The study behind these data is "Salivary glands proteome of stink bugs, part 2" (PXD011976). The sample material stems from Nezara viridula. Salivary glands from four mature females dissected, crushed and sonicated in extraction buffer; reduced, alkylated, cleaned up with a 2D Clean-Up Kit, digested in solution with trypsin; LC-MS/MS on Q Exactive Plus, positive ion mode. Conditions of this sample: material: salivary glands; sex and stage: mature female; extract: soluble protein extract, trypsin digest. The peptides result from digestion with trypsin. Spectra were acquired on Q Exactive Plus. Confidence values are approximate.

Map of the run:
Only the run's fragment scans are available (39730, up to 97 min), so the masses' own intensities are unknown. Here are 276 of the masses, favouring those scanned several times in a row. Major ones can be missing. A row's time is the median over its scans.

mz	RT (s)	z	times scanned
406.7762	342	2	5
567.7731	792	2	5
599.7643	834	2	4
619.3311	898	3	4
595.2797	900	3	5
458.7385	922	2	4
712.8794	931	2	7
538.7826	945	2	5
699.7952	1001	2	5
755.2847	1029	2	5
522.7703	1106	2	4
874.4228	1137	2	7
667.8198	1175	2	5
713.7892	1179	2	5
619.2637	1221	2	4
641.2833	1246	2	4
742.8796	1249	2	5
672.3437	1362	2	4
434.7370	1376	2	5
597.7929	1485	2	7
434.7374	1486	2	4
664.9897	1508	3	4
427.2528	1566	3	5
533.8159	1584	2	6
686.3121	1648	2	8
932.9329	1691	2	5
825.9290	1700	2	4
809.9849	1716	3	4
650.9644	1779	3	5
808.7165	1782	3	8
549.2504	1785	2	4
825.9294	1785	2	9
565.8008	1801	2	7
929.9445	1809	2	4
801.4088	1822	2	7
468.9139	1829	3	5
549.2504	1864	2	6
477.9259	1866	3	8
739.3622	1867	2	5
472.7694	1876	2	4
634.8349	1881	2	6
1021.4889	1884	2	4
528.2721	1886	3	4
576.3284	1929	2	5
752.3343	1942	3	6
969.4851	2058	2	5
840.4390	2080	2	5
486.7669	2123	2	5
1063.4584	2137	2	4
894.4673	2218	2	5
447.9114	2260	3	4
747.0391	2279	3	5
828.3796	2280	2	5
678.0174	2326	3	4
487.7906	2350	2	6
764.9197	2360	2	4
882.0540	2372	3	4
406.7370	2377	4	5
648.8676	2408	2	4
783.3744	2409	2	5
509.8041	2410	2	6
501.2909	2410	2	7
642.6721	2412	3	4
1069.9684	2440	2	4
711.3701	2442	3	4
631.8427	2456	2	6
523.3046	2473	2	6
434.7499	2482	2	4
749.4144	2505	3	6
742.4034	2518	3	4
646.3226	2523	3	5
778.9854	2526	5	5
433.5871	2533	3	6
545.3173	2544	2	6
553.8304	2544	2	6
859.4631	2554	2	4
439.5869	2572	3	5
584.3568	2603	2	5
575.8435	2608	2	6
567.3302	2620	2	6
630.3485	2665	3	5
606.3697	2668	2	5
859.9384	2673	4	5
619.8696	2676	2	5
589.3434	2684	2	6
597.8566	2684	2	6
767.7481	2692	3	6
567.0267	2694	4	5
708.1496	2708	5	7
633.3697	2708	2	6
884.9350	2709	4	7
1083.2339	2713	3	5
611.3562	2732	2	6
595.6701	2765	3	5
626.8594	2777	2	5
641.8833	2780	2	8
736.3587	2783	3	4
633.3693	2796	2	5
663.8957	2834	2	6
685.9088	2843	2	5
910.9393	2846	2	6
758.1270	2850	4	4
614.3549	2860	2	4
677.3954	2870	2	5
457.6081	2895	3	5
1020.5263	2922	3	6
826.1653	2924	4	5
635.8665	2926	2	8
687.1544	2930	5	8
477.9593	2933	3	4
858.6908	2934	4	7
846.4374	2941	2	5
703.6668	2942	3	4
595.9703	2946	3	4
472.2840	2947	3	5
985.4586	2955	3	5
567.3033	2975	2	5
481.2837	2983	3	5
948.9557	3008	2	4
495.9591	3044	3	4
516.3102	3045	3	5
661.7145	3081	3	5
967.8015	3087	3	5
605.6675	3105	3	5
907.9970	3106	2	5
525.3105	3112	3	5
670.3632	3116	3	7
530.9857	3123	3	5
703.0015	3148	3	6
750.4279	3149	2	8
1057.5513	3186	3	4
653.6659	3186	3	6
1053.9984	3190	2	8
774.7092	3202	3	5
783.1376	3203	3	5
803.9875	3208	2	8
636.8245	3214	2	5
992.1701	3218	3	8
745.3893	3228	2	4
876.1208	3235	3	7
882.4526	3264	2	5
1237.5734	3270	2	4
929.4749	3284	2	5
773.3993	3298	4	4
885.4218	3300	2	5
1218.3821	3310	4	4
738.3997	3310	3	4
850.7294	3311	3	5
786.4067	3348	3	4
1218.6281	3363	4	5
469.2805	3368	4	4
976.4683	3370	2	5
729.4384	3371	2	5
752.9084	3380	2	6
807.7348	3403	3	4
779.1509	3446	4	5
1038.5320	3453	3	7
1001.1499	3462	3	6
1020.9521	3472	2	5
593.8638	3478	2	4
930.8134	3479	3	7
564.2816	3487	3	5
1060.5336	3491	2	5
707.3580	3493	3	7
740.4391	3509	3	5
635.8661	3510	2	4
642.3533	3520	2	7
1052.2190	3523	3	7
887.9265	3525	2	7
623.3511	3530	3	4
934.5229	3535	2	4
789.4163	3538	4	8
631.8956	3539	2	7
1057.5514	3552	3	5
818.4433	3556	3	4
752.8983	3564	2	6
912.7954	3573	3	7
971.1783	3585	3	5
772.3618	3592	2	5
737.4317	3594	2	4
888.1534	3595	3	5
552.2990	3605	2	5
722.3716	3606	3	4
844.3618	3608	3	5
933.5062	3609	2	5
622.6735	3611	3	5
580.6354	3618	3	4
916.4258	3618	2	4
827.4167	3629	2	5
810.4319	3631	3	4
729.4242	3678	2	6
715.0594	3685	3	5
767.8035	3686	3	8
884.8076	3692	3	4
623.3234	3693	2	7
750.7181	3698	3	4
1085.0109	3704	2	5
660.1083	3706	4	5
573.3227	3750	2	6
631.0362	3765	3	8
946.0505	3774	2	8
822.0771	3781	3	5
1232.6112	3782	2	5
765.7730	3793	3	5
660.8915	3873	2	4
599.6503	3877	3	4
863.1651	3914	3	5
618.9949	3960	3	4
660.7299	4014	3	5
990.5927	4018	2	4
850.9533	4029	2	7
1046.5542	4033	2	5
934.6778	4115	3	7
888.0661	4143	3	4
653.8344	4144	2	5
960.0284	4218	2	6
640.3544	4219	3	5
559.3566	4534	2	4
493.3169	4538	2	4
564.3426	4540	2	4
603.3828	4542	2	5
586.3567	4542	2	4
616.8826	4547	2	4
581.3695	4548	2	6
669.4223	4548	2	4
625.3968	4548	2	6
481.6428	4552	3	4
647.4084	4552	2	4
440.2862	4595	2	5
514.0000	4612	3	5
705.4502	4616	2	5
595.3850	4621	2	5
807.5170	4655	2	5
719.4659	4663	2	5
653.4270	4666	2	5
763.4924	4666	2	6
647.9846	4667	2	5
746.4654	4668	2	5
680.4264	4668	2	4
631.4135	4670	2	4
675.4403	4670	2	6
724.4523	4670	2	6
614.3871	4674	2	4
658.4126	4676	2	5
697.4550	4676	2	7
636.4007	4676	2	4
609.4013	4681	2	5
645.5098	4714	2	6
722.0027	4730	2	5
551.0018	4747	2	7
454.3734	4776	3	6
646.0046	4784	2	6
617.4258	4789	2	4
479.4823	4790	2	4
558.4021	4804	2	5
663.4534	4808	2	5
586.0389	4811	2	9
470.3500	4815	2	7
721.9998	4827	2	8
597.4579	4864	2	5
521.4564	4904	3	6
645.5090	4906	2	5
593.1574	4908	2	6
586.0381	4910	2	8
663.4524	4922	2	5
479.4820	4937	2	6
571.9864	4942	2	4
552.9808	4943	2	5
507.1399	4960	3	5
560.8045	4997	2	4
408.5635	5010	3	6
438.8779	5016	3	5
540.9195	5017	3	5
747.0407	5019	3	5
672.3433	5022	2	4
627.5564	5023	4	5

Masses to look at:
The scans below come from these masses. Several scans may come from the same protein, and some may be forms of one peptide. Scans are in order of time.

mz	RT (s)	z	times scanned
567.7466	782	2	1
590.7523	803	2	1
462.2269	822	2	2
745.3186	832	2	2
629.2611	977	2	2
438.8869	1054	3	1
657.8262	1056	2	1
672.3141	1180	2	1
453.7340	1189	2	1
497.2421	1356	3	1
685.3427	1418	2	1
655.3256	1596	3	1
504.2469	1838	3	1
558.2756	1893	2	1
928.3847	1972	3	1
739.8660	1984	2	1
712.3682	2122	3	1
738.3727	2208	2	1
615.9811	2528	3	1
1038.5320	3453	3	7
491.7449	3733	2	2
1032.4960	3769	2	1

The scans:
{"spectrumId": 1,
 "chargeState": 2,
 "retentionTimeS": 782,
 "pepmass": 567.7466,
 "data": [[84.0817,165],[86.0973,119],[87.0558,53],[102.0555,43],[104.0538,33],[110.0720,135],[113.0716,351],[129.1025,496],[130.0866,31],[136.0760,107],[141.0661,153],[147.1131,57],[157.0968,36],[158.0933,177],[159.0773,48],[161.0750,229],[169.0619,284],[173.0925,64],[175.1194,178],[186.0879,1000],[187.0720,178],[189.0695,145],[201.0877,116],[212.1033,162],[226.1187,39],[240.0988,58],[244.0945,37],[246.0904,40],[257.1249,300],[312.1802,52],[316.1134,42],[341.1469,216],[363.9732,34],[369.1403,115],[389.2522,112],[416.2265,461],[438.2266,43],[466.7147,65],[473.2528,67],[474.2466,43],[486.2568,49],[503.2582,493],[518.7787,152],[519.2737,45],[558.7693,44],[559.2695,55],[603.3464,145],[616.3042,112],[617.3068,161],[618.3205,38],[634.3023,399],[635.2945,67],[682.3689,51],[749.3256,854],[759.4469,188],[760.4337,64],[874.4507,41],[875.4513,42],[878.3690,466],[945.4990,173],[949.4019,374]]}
Best candidate: ANAEDMSPSGR, almost certain
Protein: Metaxin-2 (NEZAVI_LOCUS12187, A0A9P0HKV5)
Peak labels: 87.0558 [imm(N)] | 102.0555 [imm(E)] | 104.0538 [imm(M)] | 158.0933 [a2+] | 169.0619 [b2-NH3+] | 173.0925 [internal AE-CO] | 175.1194 [y1+] | 186.0879 [b2+] | 201.0877 [internal AE] | 240.0988 [b3-NH3+] | 257.1249 [b3+] | 316.1134 [internal AED] | 369.1403 [b4-NH3+] | 416.2265 [y4+] | 503.2582 [y5+] | 634.3023 [y6+] | 749.3256 [y7+] | 878.3690 [y8+] | 949.4019 [y9+]

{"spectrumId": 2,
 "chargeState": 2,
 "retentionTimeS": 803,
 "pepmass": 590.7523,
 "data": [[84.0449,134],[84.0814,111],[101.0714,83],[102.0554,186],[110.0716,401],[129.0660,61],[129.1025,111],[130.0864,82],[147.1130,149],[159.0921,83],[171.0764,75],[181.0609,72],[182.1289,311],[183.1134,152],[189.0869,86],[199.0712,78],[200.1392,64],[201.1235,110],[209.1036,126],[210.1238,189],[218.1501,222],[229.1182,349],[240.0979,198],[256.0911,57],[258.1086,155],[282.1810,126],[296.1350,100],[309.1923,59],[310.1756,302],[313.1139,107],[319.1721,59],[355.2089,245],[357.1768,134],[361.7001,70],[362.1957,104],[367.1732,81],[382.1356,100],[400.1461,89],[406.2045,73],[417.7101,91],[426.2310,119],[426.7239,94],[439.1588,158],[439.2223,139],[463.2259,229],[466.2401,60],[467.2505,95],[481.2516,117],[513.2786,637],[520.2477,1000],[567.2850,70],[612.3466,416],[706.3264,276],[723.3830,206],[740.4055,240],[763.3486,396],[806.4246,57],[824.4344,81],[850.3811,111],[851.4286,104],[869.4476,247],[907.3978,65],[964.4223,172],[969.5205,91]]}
Best candidate: ESGGSGWGGSSGR, almost certain
Protein: RRM domain-containing protein (NEZAVI_LOCUS13543, A0A9P0HP84)
Peak labels: 84.0449 [imm(E-H2O)] | 102.0554 [a1+] | 159.0921 [imm(W)] | 189.0869 [a2+] | 199.0712 [b2-H2O+] | 256.0911 [b3-H2O+] | 313.1139 [b4-H2O+] | 319.1721 [y3+] | 400.1461 [b5-H2O+] | 406.2045 [y4+] | 463.2259 [y5+] | 520.2477 [y6+] | 706.3264 [y7+] | 763.3486 [y8+] | 850.3811 [y9+] | 907.3978 [y10+] | 964.4223 [y11+]

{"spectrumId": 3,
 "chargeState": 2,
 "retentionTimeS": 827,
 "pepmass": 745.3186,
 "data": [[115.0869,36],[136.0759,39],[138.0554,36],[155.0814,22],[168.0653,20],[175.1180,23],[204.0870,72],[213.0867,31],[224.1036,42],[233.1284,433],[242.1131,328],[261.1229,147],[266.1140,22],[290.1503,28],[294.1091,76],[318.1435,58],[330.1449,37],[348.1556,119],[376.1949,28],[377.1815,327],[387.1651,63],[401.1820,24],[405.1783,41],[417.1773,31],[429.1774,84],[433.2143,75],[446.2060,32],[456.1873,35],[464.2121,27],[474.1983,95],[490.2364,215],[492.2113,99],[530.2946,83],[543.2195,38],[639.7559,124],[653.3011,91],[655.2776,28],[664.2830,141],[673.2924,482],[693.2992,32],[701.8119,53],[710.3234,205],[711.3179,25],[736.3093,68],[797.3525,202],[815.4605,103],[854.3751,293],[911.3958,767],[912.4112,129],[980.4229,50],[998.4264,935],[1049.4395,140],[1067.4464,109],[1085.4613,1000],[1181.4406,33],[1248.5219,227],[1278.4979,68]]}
Best candidate: SGPYSSGGSGYGGSGGR, almost certain
Protein: RRM domain-containing protein (NEZAVI_LOCUS13543, A0A9P0HP84)
Peak labels: 136.0759 [imm(Y)] | 155.0814 [internal GP] | 175.1180 [y1+] | 224.1036 [b3-H2O+] | 233.1284 [internal PY-CO] | 242.1131 [b3+] | 261.1229 [internal PY] | 318.1435 [internal GPY] | 330.1449 [internal PYS-H2O] | 348.1556 [internal PYS] | 376.1949 [y4+] | 377.1815 [a4+] | 387.1651 [b4-H2O+] | 405.1783 [b4+] | 433.2143 [y5+] | 464.2121 [a5+] | 474.1983 [b5-H2O+] | 490.2364 [y6+] | 492.2113 [b5+] | 653.3011 [y7+] | 664.2830 [y15-H2O++] | 673.2924 [y15++] | 693.2992 [y8-NH3+] | 710.3234 [y8+] | 736.3093 [prec-H2O++] | 797.3525 [y9+] | 854.3751 [y10+] | 911.3958 [y11+] | 980.4229 [y12-H2O+] | 998.4264 [y12+] | 1067.4464 [y13-H2O+] | 1085.4613 [y13+] | 1248.5219 [y14+]

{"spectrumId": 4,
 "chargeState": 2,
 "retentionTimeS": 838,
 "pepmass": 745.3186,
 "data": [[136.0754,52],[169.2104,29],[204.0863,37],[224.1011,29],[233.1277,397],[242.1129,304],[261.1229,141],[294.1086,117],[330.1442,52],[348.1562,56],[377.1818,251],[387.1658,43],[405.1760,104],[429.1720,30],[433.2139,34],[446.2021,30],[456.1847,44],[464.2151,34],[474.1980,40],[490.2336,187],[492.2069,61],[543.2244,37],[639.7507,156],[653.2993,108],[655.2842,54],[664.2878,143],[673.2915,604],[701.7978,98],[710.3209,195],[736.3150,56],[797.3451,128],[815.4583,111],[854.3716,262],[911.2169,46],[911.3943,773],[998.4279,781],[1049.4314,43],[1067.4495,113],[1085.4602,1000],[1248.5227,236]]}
Same precursor as scan 3 and at about the same time. Shared peaks include that scan's y8+, y9+, y10+, y11+, y12+, y13+, y14+ and y15++.
Best candidate: SGPYSSGGSGYGGSGGR, almost certain
Protein: RRM domain-containing protein (NEZAVI_LOCUS13543, A0A9P0HP84)
Peak labels: 136.0754 [imm(Y)] | 224.1011 [b3-H2O+] | 233.1277 [internal PY-CO] | 242.1129 [b3+] | 261.1229 [internal PY] | 330.1442 [internal PYS-H2O] | 348.1562 [internal PYS] | 377.1818 [a4+] | 387.1658 [b4-H2O+] | 405.1760 [b4+] | 433.2139 [y5+] | 464.2151 [a5+] | 474.1980 [b5-H2O+] | 490.2336 [y6+] | 492.2069 [b5+] | 653.2993 [y7+] | 664.2878 [y15-H2O++] | 673.2915 [y15++] | 701.7978 [y16++] | 710.3209 [y8+] | 736.3150 [prec-H2O++] | 797.3451 [y9+] | 854.3716 [y10+] | 911.3943 [y11+] | 998.4279 [y12+] | 1067.4495 [y13-H2O+] | 1085.4602 [y13+] | 1248.5227 [y14+]

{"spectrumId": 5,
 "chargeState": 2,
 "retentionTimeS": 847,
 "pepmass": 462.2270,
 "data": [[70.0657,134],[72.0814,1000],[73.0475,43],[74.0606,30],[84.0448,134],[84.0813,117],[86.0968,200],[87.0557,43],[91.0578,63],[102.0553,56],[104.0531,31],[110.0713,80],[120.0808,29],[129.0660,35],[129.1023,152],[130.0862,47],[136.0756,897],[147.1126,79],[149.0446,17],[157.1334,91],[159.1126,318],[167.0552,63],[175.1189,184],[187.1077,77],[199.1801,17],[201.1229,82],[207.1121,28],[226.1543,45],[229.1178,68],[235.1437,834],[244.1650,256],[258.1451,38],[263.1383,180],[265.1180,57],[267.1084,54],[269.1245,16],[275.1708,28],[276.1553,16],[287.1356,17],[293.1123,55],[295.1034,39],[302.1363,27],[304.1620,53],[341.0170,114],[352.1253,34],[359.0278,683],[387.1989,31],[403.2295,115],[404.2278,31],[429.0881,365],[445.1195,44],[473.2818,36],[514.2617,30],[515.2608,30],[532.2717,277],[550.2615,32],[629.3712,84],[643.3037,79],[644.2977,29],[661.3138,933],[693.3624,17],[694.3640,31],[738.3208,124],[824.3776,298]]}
Best candidate: VYEEVER, almost certain
Protein: Metaxin-2 (NEZAVI_LOCUS12187, A0A9P0HKV5)
Peak labels: 72.0814 [imm(V)] | 84.0448 [imm(E-H2O)] | 102.0553 [imm(E)] | 136.0756 [imm(Y)] | 175.1189 [y1+] | 201.1229 [internal EV-CO] | 229.1178 [internal EV] | 235.1437 [a2+] | 263.1383 [b2+] | 265.1180 [internal YE-CO] | 287.1356 [y2-NH3+] | 293.1123 [internal YE] | 304.1620 [y2+] | 403.2295 [y3+] | 514.2617 [y4-H2O+] | 532.2717 [y4+] | 643.3037 [y5-H2O+] | 661.3138 [y5+] | 824.3776 [y6+]

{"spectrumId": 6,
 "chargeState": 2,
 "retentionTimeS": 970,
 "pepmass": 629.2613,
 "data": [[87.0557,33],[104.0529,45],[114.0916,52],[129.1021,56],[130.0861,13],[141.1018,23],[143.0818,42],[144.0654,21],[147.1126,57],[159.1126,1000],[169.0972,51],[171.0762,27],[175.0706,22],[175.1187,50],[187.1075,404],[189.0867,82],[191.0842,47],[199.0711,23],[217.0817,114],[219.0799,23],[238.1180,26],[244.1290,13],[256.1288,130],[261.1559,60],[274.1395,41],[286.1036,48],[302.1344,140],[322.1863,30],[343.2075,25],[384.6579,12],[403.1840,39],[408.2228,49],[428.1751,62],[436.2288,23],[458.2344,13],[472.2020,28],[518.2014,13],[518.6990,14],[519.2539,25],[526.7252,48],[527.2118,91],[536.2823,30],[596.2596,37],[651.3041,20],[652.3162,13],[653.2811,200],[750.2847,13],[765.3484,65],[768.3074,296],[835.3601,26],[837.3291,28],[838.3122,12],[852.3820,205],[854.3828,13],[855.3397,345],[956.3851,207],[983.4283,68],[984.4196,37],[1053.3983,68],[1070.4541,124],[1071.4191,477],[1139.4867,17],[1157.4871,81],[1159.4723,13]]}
Best candidate: unidentified
A peptide near this m/z would explain some peaks: VSSMSNDQFNK (2+, m/z 628.78): 147.1126 [y1+] | 187.1075 [b2+] | 261.1559 [y2+] | 274.1395 [b3+] | 408.2228 [y3+] | 536.2823 [y4+] | 765.3484 [y6+] | 852.3820 [y7+] | 983.4283 [y8+] | 1070.4541 [y9+] | 1157.4871 [y10+]

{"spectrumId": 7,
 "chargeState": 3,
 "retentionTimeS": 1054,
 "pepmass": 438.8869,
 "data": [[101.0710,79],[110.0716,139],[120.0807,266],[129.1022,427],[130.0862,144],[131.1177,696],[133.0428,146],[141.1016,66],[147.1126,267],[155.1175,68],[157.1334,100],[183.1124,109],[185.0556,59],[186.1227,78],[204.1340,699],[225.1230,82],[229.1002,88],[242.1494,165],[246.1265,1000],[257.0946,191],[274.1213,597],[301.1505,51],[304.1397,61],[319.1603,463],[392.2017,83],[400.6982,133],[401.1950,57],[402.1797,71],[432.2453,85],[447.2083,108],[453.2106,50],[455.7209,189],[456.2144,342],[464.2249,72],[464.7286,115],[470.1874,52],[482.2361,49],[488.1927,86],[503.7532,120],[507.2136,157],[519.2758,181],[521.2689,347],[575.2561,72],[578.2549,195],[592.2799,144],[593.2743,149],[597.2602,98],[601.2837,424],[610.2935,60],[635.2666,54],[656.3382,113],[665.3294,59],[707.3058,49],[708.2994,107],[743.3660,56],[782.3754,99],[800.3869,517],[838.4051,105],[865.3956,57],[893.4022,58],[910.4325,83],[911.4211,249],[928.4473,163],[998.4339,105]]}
Best candidate: IC[Carbamidomethyl]LQGSHSIN[Deamidated]GK, almost certain
Protein: RRM domain-containing protein (NEZAVI_LOCUS13543, A0A9P0HP84)
Peak labels: 101.0710 [imm(Q)] | 110.0716 [imm(H)] | 129.1022 [y1-H2O+] | 130.0862 [y1-NH3+] | 133.0428 [imm(C(cam))] | 147.1126 [y1+] | 186.1227 [y2-H2O+] | 204.1340 [y2+] | 242.1494 [internal LQ] | 246.1265 [a2+] | 274.1213 [b2+] | 301.1505 [y3-H2O+] | 319.1603 [y3+] | 400.6982 [y8++] | 401.1950 [y11+++] | 402.1797 [internal C[Carbamidomethyl]LQ] | 432.2453 [y4+] | 453.2106 [internal HSIN[Deamidated]] | 455.7209 [y9-H2O++] | 456.2144 [y9-NH3++] | 464.7286 [y9++] | 519.2758 [y5+] | 521.2689 [y10++] | 592.2799 [y11-H2O++] | 601.2837 [y11++] | 656.3382 [y6+] | 743.3660 [y7+] | 782.3754 [y8-H2O+] | 800.3869 [y8+] | 865.3956 [b8-H2O+] | 910.4325 [y9-H2O+] | 911.4211 [y9-NH3+] | 928.4473 [y9+]

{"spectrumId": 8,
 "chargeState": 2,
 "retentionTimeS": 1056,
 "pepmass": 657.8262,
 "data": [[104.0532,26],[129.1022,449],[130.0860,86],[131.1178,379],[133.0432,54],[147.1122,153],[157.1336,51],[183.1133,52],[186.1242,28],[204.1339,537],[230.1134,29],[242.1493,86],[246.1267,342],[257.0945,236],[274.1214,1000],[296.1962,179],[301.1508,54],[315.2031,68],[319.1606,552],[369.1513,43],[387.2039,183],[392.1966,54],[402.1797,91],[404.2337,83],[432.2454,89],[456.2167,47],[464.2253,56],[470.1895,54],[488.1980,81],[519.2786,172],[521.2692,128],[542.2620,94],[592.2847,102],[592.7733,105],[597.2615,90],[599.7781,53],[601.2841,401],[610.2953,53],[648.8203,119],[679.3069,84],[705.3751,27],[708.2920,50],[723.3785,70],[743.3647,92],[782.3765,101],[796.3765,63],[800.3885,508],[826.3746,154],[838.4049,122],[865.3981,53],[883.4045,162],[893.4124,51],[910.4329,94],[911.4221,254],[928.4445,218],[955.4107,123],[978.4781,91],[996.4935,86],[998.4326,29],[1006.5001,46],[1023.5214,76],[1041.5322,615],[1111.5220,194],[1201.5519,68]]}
The same neutral mass as scan 7, in a different charge state and at about the same time. Recurring here: scan 7's y3+, y4+, y5+, y7+, y8+, y9+, y10++ and y11++.
Best candidate: IC[Carbamidomethyl]LQGSHSIN[Deamidated]GK, almost certain
Protein: RRM domain-containing protein (NEZAVI_LOCUS13543, A0A9P0HP84)
Peak labels: 129.1022 [y1-H2O+] | 130.0860 [y1-NH3+] | 133.0432 [imm(C(cam))] | 147.1122 [y1+] | 186.1242 [y2-H2O+] | 204.1339 [y2+] | 242.1493 [internal LQ] | 246.1267 [a2+] | 274.1214 [b2+] | 301.1508 [y3-H2O+] | 319.1606 [y3+] | 369.1513 [internal GSHS] | 387.2039 [b3+] | 402.1797 [internal C[Carbamidomethyl]LQ] | 432.2454 [y4+] | 456.2167 [y9-NH3++] | 519.2786 [y5+] | 521.2692 [y10++] | 592.2847 [y11-H2O++] | 592.7733 [y11-NH3++] | 601.2841 [y11++] | 648.8203 [prec-H2O++] | 743.3647 [y7+] | 782.3765 [y8-H2O+] | 796.3765 [b7+] | 800.3885 [y8+] | 865.3981 [b8-H2O+] | 883.4045 [b8+] | 910.4329 [y9-H2O+] | 911.4221 [y9-NH3+] | 928.4445 [y9+] | 978.4781 [b9-H2O+] | 996.4935 [b9+] | 1023.5214 [y10-H2O+] | 1041.5322 [y10+] | 1111.5220 [b10+] | 1201.5519 [y11+]

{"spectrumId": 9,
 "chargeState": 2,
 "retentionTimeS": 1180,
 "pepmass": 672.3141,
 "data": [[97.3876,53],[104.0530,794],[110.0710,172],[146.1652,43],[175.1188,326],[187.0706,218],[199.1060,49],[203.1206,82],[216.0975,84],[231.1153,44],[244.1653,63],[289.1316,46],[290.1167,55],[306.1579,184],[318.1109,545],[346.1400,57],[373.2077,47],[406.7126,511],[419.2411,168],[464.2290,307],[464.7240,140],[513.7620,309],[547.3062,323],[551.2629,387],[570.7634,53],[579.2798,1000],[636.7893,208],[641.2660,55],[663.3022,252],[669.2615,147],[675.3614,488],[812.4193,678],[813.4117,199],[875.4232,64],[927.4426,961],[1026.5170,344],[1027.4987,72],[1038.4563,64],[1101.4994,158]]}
Best candidate: ADMVDHQQLMR, almost certain
Protein: Uncharacterized protein (NEZAVI_LOCUS10936, A0A9P0HHA2)
Peak labels: 104.0530 [imm(M)] | 110.0710 [imm(H)] | 175.1188 [y1+] | 187.0706 [b2+] | 203.1206 [internal MV-CO] | 231.1153 [internal MV] | 289.1316 [y2-NH3+] | 290.1167 [a3+] | 306.1579 [y2+] | 318.1109 [b3+] | 346.1400 [internal DMV] | 406.7126 [y6++] | 419.2411 [y3+] | 464.2290 [y7++] | 513.7620 [y8++] | 547.3062 [y4+] | 570.7634 [y9-NH3++] | 579.2798 [y9++] | 636.7893 [y10++] | 641.2660 [a6+] | 663.3022 [prec-H2O++] | 669.2615 [b6+] | 675.3614 [y5+] | 812.4193 [y6+] | 927.4426 [y7+] | 1026.5170 [y8+] | 1038.4563 [b9+]

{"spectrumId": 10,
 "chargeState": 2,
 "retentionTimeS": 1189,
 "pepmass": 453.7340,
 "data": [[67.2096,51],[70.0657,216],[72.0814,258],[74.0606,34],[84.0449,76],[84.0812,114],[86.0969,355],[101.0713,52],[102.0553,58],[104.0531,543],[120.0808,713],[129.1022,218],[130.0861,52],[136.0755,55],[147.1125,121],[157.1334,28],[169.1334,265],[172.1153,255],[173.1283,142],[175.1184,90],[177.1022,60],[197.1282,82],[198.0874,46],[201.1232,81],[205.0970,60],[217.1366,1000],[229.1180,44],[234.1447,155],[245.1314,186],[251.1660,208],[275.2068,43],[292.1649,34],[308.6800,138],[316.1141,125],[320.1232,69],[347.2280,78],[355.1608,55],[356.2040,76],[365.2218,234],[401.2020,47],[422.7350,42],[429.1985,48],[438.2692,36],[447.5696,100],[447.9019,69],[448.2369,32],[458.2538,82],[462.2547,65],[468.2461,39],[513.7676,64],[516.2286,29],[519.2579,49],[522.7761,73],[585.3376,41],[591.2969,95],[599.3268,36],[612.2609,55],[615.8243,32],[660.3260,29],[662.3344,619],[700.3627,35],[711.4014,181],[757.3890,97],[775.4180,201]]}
Best candidate: MLAEDISK, almost certain
Protein: Uncharacterized protein (NEZAVI_LOCUS10936, A0A9P0HHA2)
Peak labels: 84.0449 [imm(E-H2O)] | 84.0812 [imm(K-NH3)] | 86.0969 [imm(L/I)] | 102.0553 [imm(E)] | 104.0531 [imm(M)] | 129.1022 [y1-H2O+] | 130.0861 [y1-NH3+] | 147.1125 [y1+] | 173.1283 [internal IS-CO] | 201.1232 [internal IS] | 217.1366 [a2+] | 229.1180 [internal DI] | 234.1447 [y2+] | 245.1314 [b2+] | 316.1141 [internal AED] | 347.2280 [y3+] | 429.1985 [internal LAED] | 462.2547 [y4+] | 591.2969 [y5+] | 662.3344 [y6+] | 775.4180 [y7+]

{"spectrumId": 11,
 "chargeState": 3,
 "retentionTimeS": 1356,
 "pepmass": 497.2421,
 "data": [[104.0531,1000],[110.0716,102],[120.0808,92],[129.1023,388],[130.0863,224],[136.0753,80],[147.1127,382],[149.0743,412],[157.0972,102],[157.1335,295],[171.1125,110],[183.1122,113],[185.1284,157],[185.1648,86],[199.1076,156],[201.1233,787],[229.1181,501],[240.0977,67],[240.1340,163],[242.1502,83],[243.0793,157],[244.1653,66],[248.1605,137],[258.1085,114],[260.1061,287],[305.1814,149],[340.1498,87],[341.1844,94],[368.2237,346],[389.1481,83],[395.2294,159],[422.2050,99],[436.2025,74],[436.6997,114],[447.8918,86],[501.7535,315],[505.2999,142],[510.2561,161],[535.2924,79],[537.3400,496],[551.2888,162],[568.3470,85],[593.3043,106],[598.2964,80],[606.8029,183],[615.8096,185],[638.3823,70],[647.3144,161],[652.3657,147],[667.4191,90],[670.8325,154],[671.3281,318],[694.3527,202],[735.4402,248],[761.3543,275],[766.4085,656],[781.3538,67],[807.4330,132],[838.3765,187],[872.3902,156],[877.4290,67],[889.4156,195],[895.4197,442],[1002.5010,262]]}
Best candidate: MQEVLQNHDFTK, almost certain
Protein: Uncharacterized protein (NEZAVI_LOCUS10936, A0A9P0HHA2)
Peak labels: 104.0531 [imm(M)] | 110.0716 [imm(H)] | 120.0808 [imm(F)] | 129.1023 [y1-H2O+] | 130.0863 [y1-NH3+] | 147.1127 [y1+] | 240.0977 [internal QE-H2O] | 242.1502 [internal LQ] | 243.0793 [b2-NH3+] | 248.1605 [y2+] | 258.1085 [internal QE] | 260.1061 [b2+] | 389.1481 [b3+] | 395.2294 [y3+] | 436.2025 [y7-H2O++] | 436.6997 [y7-NH3++] | 501.7535 [y8++] | 510.2561 [y4+] | 551.2888 [y9++] | 606.8029 [y10-H2O++] | 615.8096 [y10++] | 647.3144 [y5+] | 670.8325 [y11-H2O++] | 671.3281 [y11-NH3++] | 761.3543 [y6+] | 872.3902 [y7-NH3+] | 889.4156 [y7+] | 1002.5010 [y8+]
Likely also present: VENFSISAK (2+, m/z 497.76): 229.1181 [b2+] | 305.1814 [y3+] | 505.2999 [y5+] | 652.3657 [y6+] | 766.4085 [y7+]

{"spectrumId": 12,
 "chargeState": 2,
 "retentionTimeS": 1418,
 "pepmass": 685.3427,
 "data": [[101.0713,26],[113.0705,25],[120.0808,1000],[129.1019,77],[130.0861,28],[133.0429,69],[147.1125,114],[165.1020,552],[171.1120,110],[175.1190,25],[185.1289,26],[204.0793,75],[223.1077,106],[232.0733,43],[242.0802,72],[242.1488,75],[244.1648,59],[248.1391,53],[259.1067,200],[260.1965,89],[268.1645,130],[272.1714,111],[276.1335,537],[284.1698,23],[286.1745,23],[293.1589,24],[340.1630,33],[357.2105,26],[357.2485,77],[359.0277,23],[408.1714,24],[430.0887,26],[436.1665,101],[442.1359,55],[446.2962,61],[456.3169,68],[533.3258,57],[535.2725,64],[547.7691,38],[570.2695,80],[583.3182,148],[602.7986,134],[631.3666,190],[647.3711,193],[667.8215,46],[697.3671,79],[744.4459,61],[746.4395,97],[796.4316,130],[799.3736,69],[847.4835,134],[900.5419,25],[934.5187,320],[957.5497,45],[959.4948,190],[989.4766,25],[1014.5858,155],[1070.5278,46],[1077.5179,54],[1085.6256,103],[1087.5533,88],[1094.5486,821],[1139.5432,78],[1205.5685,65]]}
Best candidate: FQC[Carbamidomethyl]STVNSSVLK, almost certain
Protein: Uncharacterized protein (NEZAVI_LOCUS10936, A0A9P0HHA2)
Peak labels: 101.0713 [imm(Q)] | 120.0808 [imm(F)] | 129.1019 [y1-H2O+] | 130.0861 [y1-NH3+] | 133.0429 [imm(C(cam))] | 147.1125 [y1+] | 248.1391 [a2+] | 259.1067 [b2-NH3+] | 260.1965 [y2+] | 276.1335 [b2+] | 408.1714 [a3+] | 436.1665 [b3+] | 446.2962 [y4+] | 533.3258 [y5+] | 602.7986 [y11-H2O++] | 647.3711 [y6+] | 746.4395 [y7+] | 847.4835 [y8+] | 934.5187 [y9+] | 1077.5179 [y10-NH3+] | 1094.5486 [y10+] | 1205.5685 [b11-H2O+]

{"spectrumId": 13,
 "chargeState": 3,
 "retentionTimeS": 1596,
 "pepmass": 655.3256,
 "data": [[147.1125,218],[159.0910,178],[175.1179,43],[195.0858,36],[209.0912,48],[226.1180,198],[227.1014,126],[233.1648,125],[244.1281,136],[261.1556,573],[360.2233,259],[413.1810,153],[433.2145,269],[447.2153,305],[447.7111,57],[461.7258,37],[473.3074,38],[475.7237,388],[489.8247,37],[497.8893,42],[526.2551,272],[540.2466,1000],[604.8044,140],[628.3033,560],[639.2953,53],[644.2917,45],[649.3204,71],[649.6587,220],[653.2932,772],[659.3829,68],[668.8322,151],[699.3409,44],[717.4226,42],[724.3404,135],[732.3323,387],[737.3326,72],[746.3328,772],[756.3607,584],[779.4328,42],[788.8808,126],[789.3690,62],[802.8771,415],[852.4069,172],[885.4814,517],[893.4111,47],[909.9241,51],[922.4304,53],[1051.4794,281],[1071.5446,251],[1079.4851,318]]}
Best candidate: RGEGIDAGHGEPEWIVNK, almost certain
Protein: Uncharacterized protein (NEZAVI_LOCUS10936, A0A9P0HHA2)
Peak labels: 147.1125 [y1+] | 159.0910 [imm(W)] | 195.0858 [internal GH] | 209.0912 [internal EP-H2O] | 227.1014 [internal EP] | 244.1281 [y2-NH3+] | 261.1556 [y2+] | 360.2233 [y3+] | 413.1810 [internal PEW] | 447.2153 [b9++] | 473.3074 [y4+] | 475.7237 [b10++] | 540.2466 [b11++] | 604.8044 [y10++] | 628.3033 [b6+] | 644.2917 [b13-H2O++] | 649.3204 [prec-H2O+++] | 653.2932 [b13++] | 659.3829 [y5+] | 668.8322 [y12++] | 699.3409 [b7+] | 737.3326 [b14-H2O++] | 746.3328 [b14++] | 756.3607 [b8+] | 802.8771 [b15++] | 852.4069 [b16++] | 885.4814 [y7+] | 893.4111 [b9+] | 1071.5446 [y9+] | 1079.4851 [b11+]

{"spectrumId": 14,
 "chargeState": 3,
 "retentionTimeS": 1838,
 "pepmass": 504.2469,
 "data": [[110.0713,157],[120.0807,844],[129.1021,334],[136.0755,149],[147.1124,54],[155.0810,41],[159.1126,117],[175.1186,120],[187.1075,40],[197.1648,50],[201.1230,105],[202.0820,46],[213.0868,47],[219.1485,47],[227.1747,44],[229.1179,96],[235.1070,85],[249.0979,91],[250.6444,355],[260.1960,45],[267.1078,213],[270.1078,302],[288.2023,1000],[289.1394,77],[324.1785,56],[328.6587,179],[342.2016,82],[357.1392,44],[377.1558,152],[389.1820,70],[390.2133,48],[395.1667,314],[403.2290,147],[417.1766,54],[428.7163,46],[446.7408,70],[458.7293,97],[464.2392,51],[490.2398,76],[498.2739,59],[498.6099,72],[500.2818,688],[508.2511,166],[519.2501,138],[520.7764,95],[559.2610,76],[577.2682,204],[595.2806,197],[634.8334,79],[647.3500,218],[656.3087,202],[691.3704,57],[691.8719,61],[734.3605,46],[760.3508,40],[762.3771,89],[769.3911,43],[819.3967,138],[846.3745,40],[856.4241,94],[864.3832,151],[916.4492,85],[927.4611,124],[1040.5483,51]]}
Best candidate: EHQISPGDFPDIR, almost certain
Protein: Uncharacterized protein (NEZAVI_LOCUS10936, A0A9P0HHA2)
Peak labels: 110.0713 [imm(H)] | 120.0807 [imm(F)] | 155.0810 [internal PG] | 175.1186 [y1+] | 201.1230 [internal IS] | 213.0868 [internal PD] | 229.1179 [internal DI] | 249.0979 [b2-H2O+] | 250.6444 [y4++] | 267.1078 [b2+] | 270.1078 [internal PGD] | 288.2023 [y2+] | 289.1394 [b5-H2O++] | 324.1785 [y5++] | 357.1392 [internal SPGD] | 377.1558 [b3-H2O+] | 395.1667 [b3+] | 403.2290 [y3+] | 417.1766 [internal PGDF] | 458.7293 [y8++] | 490.2398 [b4-H2O+] | 500.2818 [y4+] | 508.2511 [b4+] | 577.2682 [b5-H2O+] | 595.2806 [b5+] | 647.3500 [y5+] | 762.3771 [y6+] | 819.3967 [y7+] | 846.3745 [b8-H2O+] | 864.3832 [b8+] | 916.4492 [y8+]
Likely also present: KLDILASIHENTR (3+, m/z 503.95): 519.2501 [y4+] | 656.3087 [y5+] | 769.3911 [y6+] | 856.4241 [y7+] | 927.4611 [y8+] | 1040.5483 [y9+]

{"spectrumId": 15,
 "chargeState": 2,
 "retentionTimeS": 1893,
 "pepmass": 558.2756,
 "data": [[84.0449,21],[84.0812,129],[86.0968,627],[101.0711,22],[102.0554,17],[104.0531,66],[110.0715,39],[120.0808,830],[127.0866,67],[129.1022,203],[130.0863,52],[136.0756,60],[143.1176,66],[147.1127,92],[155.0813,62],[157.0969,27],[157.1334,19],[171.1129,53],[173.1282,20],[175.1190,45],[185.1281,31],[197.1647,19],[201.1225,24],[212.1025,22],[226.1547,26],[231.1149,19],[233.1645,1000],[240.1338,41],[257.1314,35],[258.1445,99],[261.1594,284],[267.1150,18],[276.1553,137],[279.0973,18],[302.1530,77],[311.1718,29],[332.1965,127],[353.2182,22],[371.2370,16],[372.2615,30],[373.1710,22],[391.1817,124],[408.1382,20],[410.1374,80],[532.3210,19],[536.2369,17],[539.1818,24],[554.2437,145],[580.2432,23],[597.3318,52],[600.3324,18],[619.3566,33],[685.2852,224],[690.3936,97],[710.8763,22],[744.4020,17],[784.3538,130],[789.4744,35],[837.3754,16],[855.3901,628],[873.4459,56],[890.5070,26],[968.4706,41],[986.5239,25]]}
Best candidate: FIAVMYDEK, almost certain
Protein: Uncharacterized protein (NEZAVI_LOCUS10936, A0A9P0HHA2)
Peak labels: 84.0449 [imm(E-H2O)] | 84.0812 [imm(K-NH3)] | 86.0968 [imm(L/I)] | 102.0554 [imm(E)] | 104.0531 [imm(M)] | 120.0808 [imm(F)] | 129.1022 [y1-H2O+] | 130.0863 [y1-NH3+] | 136.0756 [imm(Y)] | 143.1176 [internal AV-CO] | 147.1127 [y1+] | 157.1334 [internal IA-CO] | 171.1129 [internal AV] | 185.1281 [internal IA] | 231.1149 [internal VM] | 233.1645 [a2+] | 258.1445 [y2-H2O+] | 261.1594 [b2+] | 276.1553 [y2+] | 279.0973 [internal YD] | 302.1530 [internal AVM] | 332.1965 [b3+] | 373.1710 [y3-H2O+] | 391.1817 [y3+] | 408.1382 [internal YDE] | 410.1374 [internal MYD] | 536.2369 [y4-H2O+] | 539.1818 [internal MYDE] | 554.2437 [y4+] | 685.2852 [y5+] | 784.3538 [y6+] | 837.3754 [y7-H2O+] | 855.3901 [y7+] | 968.4706 [y8+]

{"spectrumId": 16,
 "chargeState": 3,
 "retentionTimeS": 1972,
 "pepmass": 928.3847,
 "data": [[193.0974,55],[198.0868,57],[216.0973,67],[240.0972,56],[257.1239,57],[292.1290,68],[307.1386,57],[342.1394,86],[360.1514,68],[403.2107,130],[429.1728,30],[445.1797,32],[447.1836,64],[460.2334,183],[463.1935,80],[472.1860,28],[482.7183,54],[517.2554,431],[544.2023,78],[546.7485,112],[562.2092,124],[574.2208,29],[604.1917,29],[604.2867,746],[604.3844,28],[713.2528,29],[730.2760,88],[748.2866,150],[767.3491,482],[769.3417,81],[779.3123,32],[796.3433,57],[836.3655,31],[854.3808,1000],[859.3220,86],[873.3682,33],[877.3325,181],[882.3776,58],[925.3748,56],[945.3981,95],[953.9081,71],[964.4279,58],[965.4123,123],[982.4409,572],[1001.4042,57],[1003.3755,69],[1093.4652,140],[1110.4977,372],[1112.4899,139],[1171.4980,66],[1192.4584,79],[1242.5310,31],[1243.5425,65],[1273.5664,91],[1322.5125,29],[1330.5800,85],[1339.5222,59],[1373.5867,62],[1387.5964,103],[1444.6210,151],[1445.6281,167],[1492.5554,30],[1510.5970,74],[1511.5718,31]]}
Best candidate: SGSQSDWEGSGGGFGGGYQQSYSGGPMR, almost certain
Protein: RRM domain-containing protein (NEZAVI_LOCUS13543, A0A9P0HP84)
Peak labels: 198.0868 [internal SQ-H2O] | 216.0973 [internal SQ] | 257.1239 [internal QQ] | 292.1290 [internal YQ] | 342.1394 [b4-H2O+] | 360.1514 [b4+] | 403.2107 [y3+] | 429.1728 [b5-H2O+] | 447.1836 [b5+] | 460.2334 [y4+] | 482.7183 [y9-H2O++] | 517.2554 [y5+] | 544.2023 [b6-H2O+] | 546.7485 [y10-H2O++] | 562.2092 [b6+] | 604.2867 [y6+] | 730.2760 [b7-H2O+] | 748.2866 [b7+] | 767.3491 [y7+] | 796.3433 [y15++] | 836.3655 [y8-H2O+] | 854.3808 [y8+] | 859.3220 [b8-H2O+] | 873.3682 [y18-NH3++] | 877.3325 [b8+] | 945.3981 [y20-NH3++] | 953.9081 [y20++] | 964.4279 [y9-H2O+] | 965.4123 [y9-NH3+] | 982.4409 [y9+] | 1003.3755 [b10-H2O+] | 1093.4652 [y10-NH3+] | 1110.4977 [y10+] | 1192.4584 [b13+] | 1273.5664 [y11+] | 1330.5800 [y12+] | 1339.5222 [b14+] | 1387.5964 [y13+] | 1444.6210 [y14+] | 1445.6281 [y14+ 13C] | 1492.5554 [b17-H2O+] | 1510.5970 [b17+]

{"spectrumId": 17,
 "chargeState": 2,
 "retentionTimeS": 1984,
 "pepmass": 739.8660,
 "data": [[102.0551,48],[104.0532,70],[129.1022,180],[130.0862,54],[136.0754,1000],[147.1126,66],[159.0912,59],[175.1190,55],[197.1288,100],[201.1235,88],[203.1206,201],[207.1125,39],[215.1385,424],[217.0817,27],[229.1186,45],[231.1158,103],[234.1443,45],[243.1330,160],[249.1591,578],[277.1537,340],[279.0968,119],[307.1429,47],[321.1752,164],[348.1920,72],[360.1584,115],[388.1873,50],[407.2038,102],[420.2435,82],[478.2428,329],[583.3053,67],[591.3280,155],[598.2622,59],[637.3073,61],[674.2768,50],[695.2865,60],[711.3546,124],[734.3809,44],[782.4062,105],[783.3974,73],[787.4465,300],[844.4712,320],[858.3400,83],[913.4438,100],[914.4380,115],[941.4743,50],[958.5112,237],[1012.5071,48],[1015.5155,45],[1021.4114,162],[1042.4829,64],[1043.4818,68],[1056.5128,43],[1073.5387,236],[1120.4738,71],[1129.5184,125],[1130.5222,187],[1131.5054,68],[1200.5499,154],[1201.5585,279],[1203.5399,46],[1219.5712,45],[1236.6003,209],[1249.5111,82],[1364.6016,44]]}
Best candidate: LYASEMAQYVSSK with an M+2 precursor, highly likely
Protein: Short/branched chain specific acyl-CoA dehydrogenase, mitochondrial (NEZAVI_LOCUS14135, A0A9P0HNR6)
Peak labels: 102.0551 [imm(E)] | 104.0532 [imm(M)] | 129.1022 [y1-H2O+] | 130.0862 [y1-NH3+] | 136.0754 [imm(Y)] | 147.1126 [y1+] | 234.1443 [y2+] | 249.1591 [a2+] | 277.1537 [b2+] | 321.1752 [y3+] | 348.1920 [b3+] | 420.2435 [y4+] | 583.3053 [y5+] | 711.3546 [y6+] | 782.4062 [y7+] | 913.4438 [y8+] | 1042.4829 [y9+] | 1043.4818 [y9+ 13C] | 1129.5184 [y10+] | 1130.5222 [y10+ 13C] | 1200.5499 [y11+] | 1201.5585 [y11+ 13C]

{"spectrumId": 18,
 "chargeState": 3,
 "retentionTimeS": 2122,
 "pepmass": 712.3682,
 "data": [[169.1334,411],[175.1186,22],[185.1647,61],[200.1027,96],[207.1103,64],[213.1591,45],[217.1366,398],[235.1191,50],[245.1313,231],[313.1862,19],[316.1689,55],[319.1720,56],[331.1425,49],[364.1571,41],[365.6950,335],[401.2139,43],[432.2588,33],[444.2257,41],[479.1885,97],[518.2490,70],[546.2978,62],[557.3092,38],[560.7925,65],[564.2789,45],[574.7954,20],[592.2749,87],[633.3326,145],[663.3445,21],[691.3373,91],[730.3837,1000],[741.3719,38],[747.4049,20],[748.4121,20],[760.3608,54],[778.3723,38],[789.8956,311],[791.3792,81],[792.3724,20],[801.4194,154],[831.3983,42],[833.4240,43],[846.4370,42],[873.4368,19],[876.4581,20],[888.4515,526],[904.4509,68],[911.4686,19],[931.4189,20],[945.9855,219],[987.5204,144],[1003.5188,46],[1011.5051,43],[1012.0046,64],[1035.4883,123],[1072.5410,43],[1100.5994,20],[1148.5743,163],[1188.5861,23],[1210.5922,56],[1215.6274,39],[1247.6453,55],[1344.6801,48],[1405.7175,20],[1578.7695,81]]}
Best candidate: LMAQIPHEDIVSAPSNLSGR, almost certain
Protein: Uncharacterized protein (NEZAVI_LOCUS10936, A0A9P0HHA2)
Peak labels: 175.1186 [y1+] | 185.1647 [internal IV-CO] | 200.1027 [internal AQ] | 213.1591 [internal IV] | 217.1366 [a2+] | 235.1191 [internal PH] | 245.1313 [b2+] | 313.1862 [internal AQI] | 316.1689 [b3+] | 319.1720 [y3+] | 331.1425 [internal MAQ] | 365.6950 [y7++] | 401.2139 [y8++] | 432.2588 [y4+] | 444.2257 [b4+] | 479.1885 [internal PHED] | 518.2490 [b9++] | 546.2978 [y5+] | 557.3092 [b5+] | 574.7954 [b10++] | 592.2749 [internal PHEDI] | 633.3326 [y6+] | 691.3373 [internal PHEDIV] | 730.3837 [y7+] | 741.3719 [y14++] | 789.8956 [y15++] | 801.4194 [y8+] | 846.4370 [y16++] | 888.4515 [y9+] | 945.9855 [y18++] | 987.5204 [y10+] | 1011.5051 [y19++] | 1012.0046 [y19++ 13C] | 1035.4883 [b9+] | 1100.5994 [y11+] | 1148.5743 [b10+] | 1215.6274 [y12+] | 1247.6453 [b11+] | 1344.6801 [y13+] | 1405.7175 [b13+]

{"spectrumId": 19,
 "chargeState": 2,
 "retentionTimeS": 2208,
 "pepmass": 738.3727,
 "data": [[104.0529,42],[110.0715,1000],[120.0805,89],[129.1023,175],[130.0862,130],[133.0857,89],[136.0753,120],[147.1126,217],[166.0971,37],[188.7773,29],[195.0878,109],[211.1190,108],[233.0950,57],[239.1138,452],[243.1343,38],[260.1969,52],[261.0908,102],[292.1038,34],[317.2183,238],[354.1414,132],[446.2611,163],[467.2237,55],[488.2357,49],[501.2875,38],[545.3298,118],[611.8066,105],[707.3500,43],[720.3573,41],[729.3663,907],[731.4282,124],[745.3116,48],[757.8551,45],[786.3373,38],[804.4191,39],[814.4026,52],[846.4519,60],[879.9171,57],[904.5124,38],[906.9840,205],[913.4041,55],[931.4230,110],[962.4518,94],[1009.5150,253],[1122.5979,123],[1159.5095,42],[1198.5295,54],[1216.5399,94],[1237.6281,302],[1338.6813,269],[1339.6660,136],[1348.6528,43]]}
Best candidate: HTDIYDSVVEGLK, almost certain
Protein: Uncharacterized protein (NEZAVI_LOCUS10936, A0A9P0HHA2)
Peak labels: 110.0715 [imm(H)] | 129.1023 [y1-H2O+] | 130.0862 [y1-NH3+] | 136.0753 [imm(Y)] | 147.1126 [y1+] | 211.1190 [a2+] | 239.1138 [b2+] | 260.1969 [y2+] | 317.2183 [y3+] | 354.1414 [b3+] | 446.2611 [y4+] | 467.2237 [b4+] | 545.3298 [y5+] | 729.3663 [prec-H2O++] | 731.4282 [y7+] | 745.3116 [b6+] | 846.4519 [y8+] | 913.4041 [b8-H2O+] | 931.4230 [b8+] | 1009.5150 [y9+] | 1122.5979 [y10+] | 1159.5095 [b10+] | 1198.5295 [b11-H2O+] | 1216.5399 [b11+] | 1237.6281 [y11+] | 1338.6813 [y12+]

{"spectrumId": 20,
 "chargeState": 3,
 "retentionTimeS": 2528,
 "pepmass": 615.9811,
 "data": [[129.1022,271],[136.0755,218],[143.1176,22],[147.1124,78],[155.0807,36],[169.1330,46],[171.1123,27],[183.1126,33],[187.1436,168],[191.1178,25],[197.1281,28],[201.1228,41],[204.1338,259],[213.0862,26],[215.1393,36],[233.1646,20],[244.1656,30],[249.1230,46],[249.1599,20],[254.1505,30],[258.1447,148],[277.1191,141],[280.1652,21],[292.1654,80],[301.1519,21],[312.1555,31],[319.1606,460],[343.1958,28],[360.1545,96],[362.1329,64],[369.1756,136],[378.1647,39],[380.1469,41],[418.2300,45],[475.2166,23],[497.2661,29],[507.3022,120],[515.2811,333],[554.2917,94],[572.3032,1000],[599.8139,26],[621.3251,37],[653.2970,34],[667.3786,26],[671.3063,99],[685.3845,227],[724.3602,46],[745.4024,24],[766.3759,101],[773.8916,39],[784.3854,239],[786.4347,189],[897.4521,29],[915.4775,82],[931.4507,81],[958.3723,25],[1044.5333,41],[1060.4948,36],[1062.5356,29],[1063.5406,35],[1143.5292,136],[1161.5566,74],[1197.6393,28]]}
Best candidate: YKYDTIFETLGPVN[Deamidated]GK, almost certain
Protein: Uncharacterized protein (NEZAVI_LOCUS10936, A0A9P0HHA2)
Peak labels: 129.1022 [y1-H2O+] | 136.0755 [imm(Y)] | 143.1176 [internal LG-CO] | 147.1124 [y1+] | 155.0807 [internal GP] | 169.1330 [internal PV-CO] | 171.1123 [internal LG] | 187.1436 [internal TI-CO] | 197.1281 [internal PV] | 204.1338 [y2+] | 215.1393 [internal TI] | 254.1505 [internal GPV] | 258.1447 [y5++] | 277.1191 [b4-NH3++] | 292.1654 [b2+] | 301.1519 [y3-H2O+] | 312.1555 [internal PVN[Deamidated]] | 319.1606 [y3+] | 343.1958 [y7++] | 360.1545 [internal FET-H2O] | 362.1329 [internal YDT-H2O] | 369.1756 [internal GPVN[Deamidated]] | 378.1647 [internal FET] | 380.1469 [internal YDT] | 418.2300 [y4+] | 515.2811 [y5+] | 572.3032 [y6+] | 653.2970 [b5-H2O+] | 671.3063 [b5+] | 685.3845 [y7+] | 766.3759 [b6-H2O+] | 784.3854 [b6+] | 786.4347 [y8+] | 915.4775 [y9+] | 931.4507 [b7+] | 1044.5333 [y10-H2O+] | 1060.4948 [b8+] | 1062.5356 [y10+] | 1063.5406 [y10+ 13C] | 1143.5292 [b9-H2O+]

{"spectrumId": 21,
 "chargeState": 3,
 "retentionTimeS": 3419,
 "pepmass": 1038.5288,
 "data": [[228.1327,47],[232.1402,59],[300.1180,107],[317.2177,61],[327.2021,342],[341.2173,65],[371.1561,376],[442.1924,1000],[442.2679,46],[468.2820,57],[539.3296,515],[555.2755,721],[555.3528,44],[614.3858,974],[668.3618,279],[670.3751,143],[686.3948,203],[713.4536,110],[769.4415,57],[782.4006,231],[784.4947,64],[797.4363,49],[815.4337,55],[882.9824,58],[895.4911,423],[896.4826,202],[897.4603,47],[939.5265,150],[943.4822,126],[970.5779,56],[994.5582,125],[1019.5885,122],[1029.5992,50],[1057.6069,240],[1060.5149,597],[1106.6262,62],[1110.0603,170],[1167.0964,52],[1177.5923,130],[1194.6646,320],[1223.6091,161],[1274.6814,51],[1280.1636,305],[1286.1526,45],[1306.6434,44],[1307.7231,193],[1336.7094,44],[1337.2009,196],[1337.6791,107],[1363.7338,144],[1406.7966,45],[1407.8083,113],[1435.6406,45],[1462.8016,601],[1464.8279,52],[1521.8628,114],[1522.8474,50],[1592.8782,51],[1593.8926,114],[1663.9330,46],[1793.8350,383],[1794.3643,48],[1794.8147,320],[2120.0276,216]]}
Best candidate: not identified

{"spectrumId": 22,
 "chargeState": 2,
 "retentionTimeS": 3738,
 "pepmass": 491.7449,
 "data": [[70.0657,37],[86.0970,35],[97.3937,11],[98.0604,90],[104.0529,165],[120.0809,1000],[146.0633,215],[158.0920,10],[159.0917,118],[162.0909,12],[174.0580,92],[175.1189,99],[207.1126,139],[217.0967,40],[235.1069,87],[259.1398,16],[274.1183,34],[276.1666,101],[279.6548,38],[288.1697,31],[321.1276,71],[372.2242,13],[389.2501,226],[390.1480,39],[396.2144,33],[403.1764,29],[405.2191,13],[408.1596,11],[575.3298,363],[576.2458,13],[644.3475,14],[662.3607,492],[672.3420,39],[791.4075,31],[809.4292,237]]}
Best candidate: [Acetyl]-MFSWLTR, almost certain
Protein: Uncharacterized protein (NEZAVI_LOCUS10936, A0A9P0HHA2)
Peak labels: 86.0970 [imm(L/I)] | 104.0529 [imm(M)] | 120.0809 [imm(F)] | 146.0633 [a1+] | 158.0920 [y1-NH3+] | 159.0917 [imm(W)] | 174.0580 [b1+] | 175.1189 [y1+] | 207.1126 [internal FS-CO] | 217.0967 [internal FS-H2O] | 235.1069 [internal FS] | 259.1398 [y2-NH3+] | 274.1183 [internal SW] | 276.1666 [y2+] | 279.6548 [y4-NH3++] | 288.1697 [y4++] | 321.1276 [b2+] | 372.2242 [y3-NH3+] | 389.2501 [y3+] | 390.1480 [b3-H2O+] | 396.2144 [y6-H2O++] | 405.2191 [y6++] | 408.1596 [b3+] | 575.3298 [y4+] | 644.3475 [y5-H2O+] | 662.3607 [y5+] | 809.4292 [y6+]

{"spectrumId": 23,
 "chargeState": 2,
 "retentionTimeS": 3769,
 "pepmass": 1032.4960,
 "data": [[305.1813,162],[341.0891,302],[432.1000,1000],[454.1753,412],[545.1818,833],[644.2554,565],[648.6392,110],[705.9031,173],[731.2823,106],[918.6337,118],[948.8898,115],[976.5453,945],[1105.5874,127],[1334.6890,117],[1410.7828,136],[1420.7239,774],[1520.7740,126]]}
Best candidate: C[Pyro-carbamidomethyl]GAC[Carbamidomethyl]LVSDLEPITNFVASK, about even
Protein: Metaxin-2 (NEZAVI_LOCUS12187, A0A9P0HKV5), if the peptide is right
Peak labels: 305.1813 [y3+] | 432.1000 [b4+] | 545.1818 [b5+] | 644.2554 [b6+] | 731.2823 [b7+] | 976.5453 [y9+] | 1105.5874 [y10+] | 1420.7239 [y13+]

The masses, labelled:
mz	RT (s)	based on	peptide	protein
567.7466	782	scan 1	ANAEDMSPSGR	Metaxin-2 (A0A9P0HKV5)
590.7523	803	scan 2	ESGGSGWGGSSGR	RRM domain-containing protein (A0A9P0HP84)
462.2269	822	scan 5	VYEEVER	Metaxin-2 (A0A9P0HKV5)
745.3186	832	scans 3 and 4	SGPYSSGGSGYGGSGGR	RRM domain-containing protein (A0A9P0HP84)
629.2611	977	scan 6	no label	-
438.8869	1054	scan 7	IC[Carbamidomethyl]LQGSHSIN[Deamidated]GK	RRM domain-containing protein (A0A9P0HP84)
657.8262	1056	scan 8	IC[Carbamidomethyl]LQGSHSIN[Deamidated]GK	RRM domain-containing protein (A0A9P0HP84)
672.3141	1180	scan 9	ADMVDHQQLMR	Uncharacterized protein (A0A9P0HHA2)
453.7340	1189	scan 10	MLAEDISK	Uncharacterized protein (A0A9P0HHA2)
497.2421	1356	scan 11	MQEVLQNHDFTK	Uncharacterized protein (A0A9P0HHA2)
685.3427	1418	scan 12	FQC[Carbamidomethyl]STVNSSVLK	Uncharacterized protein (A0A9P0HHA2)
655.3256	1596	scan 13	RGEGIDAGHGEPEWIVNK	Uncharacterized protein (A0A9P0HHA2)
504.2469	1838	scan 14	EHQISPGDFPDIR	Uncharacterized protein (A0A9P0HHA2)
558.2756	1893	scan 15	FIAVMYDEK	Uncharacterized protein (A0A9P0HHA2)
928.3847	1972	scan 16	SGSQSDWEGSGGGFGGGYQQSYSGGPMR	RRM domain-containing protein (A0A9P0HP84)
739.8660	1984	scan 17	LYASEMAQYVSSK with an M+2 precursor	Short/branched chain specific acyl-CoA dehydrogenase, mitochondrial (A0A9P0HNR6)
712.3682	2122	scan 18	LMAQIPHEDIVSAPSNLSGR	Uncharacterized protein (A0A9P0HHA2)
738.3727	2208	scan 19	HTDIYDSVVEGLK	Uncharacterized protein (A0A9P0HHA2)
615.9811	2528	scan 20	YKYDTIFETLGPVN[Deamidated]GK	Uncharacterized protein (A0A9P0HHA2)
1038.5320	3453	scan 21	no label	-
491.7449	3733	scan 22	[Acetyl]-MFSWLTR	Uncharacterized protein (A0A9P0HHA2)
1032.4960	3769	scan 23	C[Pyro-carbamidomethyl]GAC[Carbamidomethyl]LVSDLEPITNFVASK (only a guess)	Metaxin-2 (A0A9P0HKV5), if the peptide is right

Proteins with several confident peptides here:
- Scans 1 and 5: 2 peptides of Metaxin-2 (NEZAVI_LOCUS12187, A0A9P0HKV5). These scans cover residues 126-136 and 247-253 of its 411 residues. Scan 23 may belong here too.
- Scans 2, 3, 4, 7, 8 and 16: 4 peptides of RRM domain-containing protein (NEZAVI_LOCUS13543, A0A9P0HP84). These scans cover residues 162-173, 208-220, 294-321 and 338-354 of its 356 residues.
- Scans 9, 10, 11, 12, 13, 14, 15, 18, 19, 20 and 22: 11 peptides of Uncharacterized protein (NEZAVI_LOCUS10936, A0A9P0HHA2). These scans cover residues 1-7, 12-24, 95-103, 134-145, 219-229, 343-355, 357-368, 383-410, 447-464 and 467-482 of its 553 residues.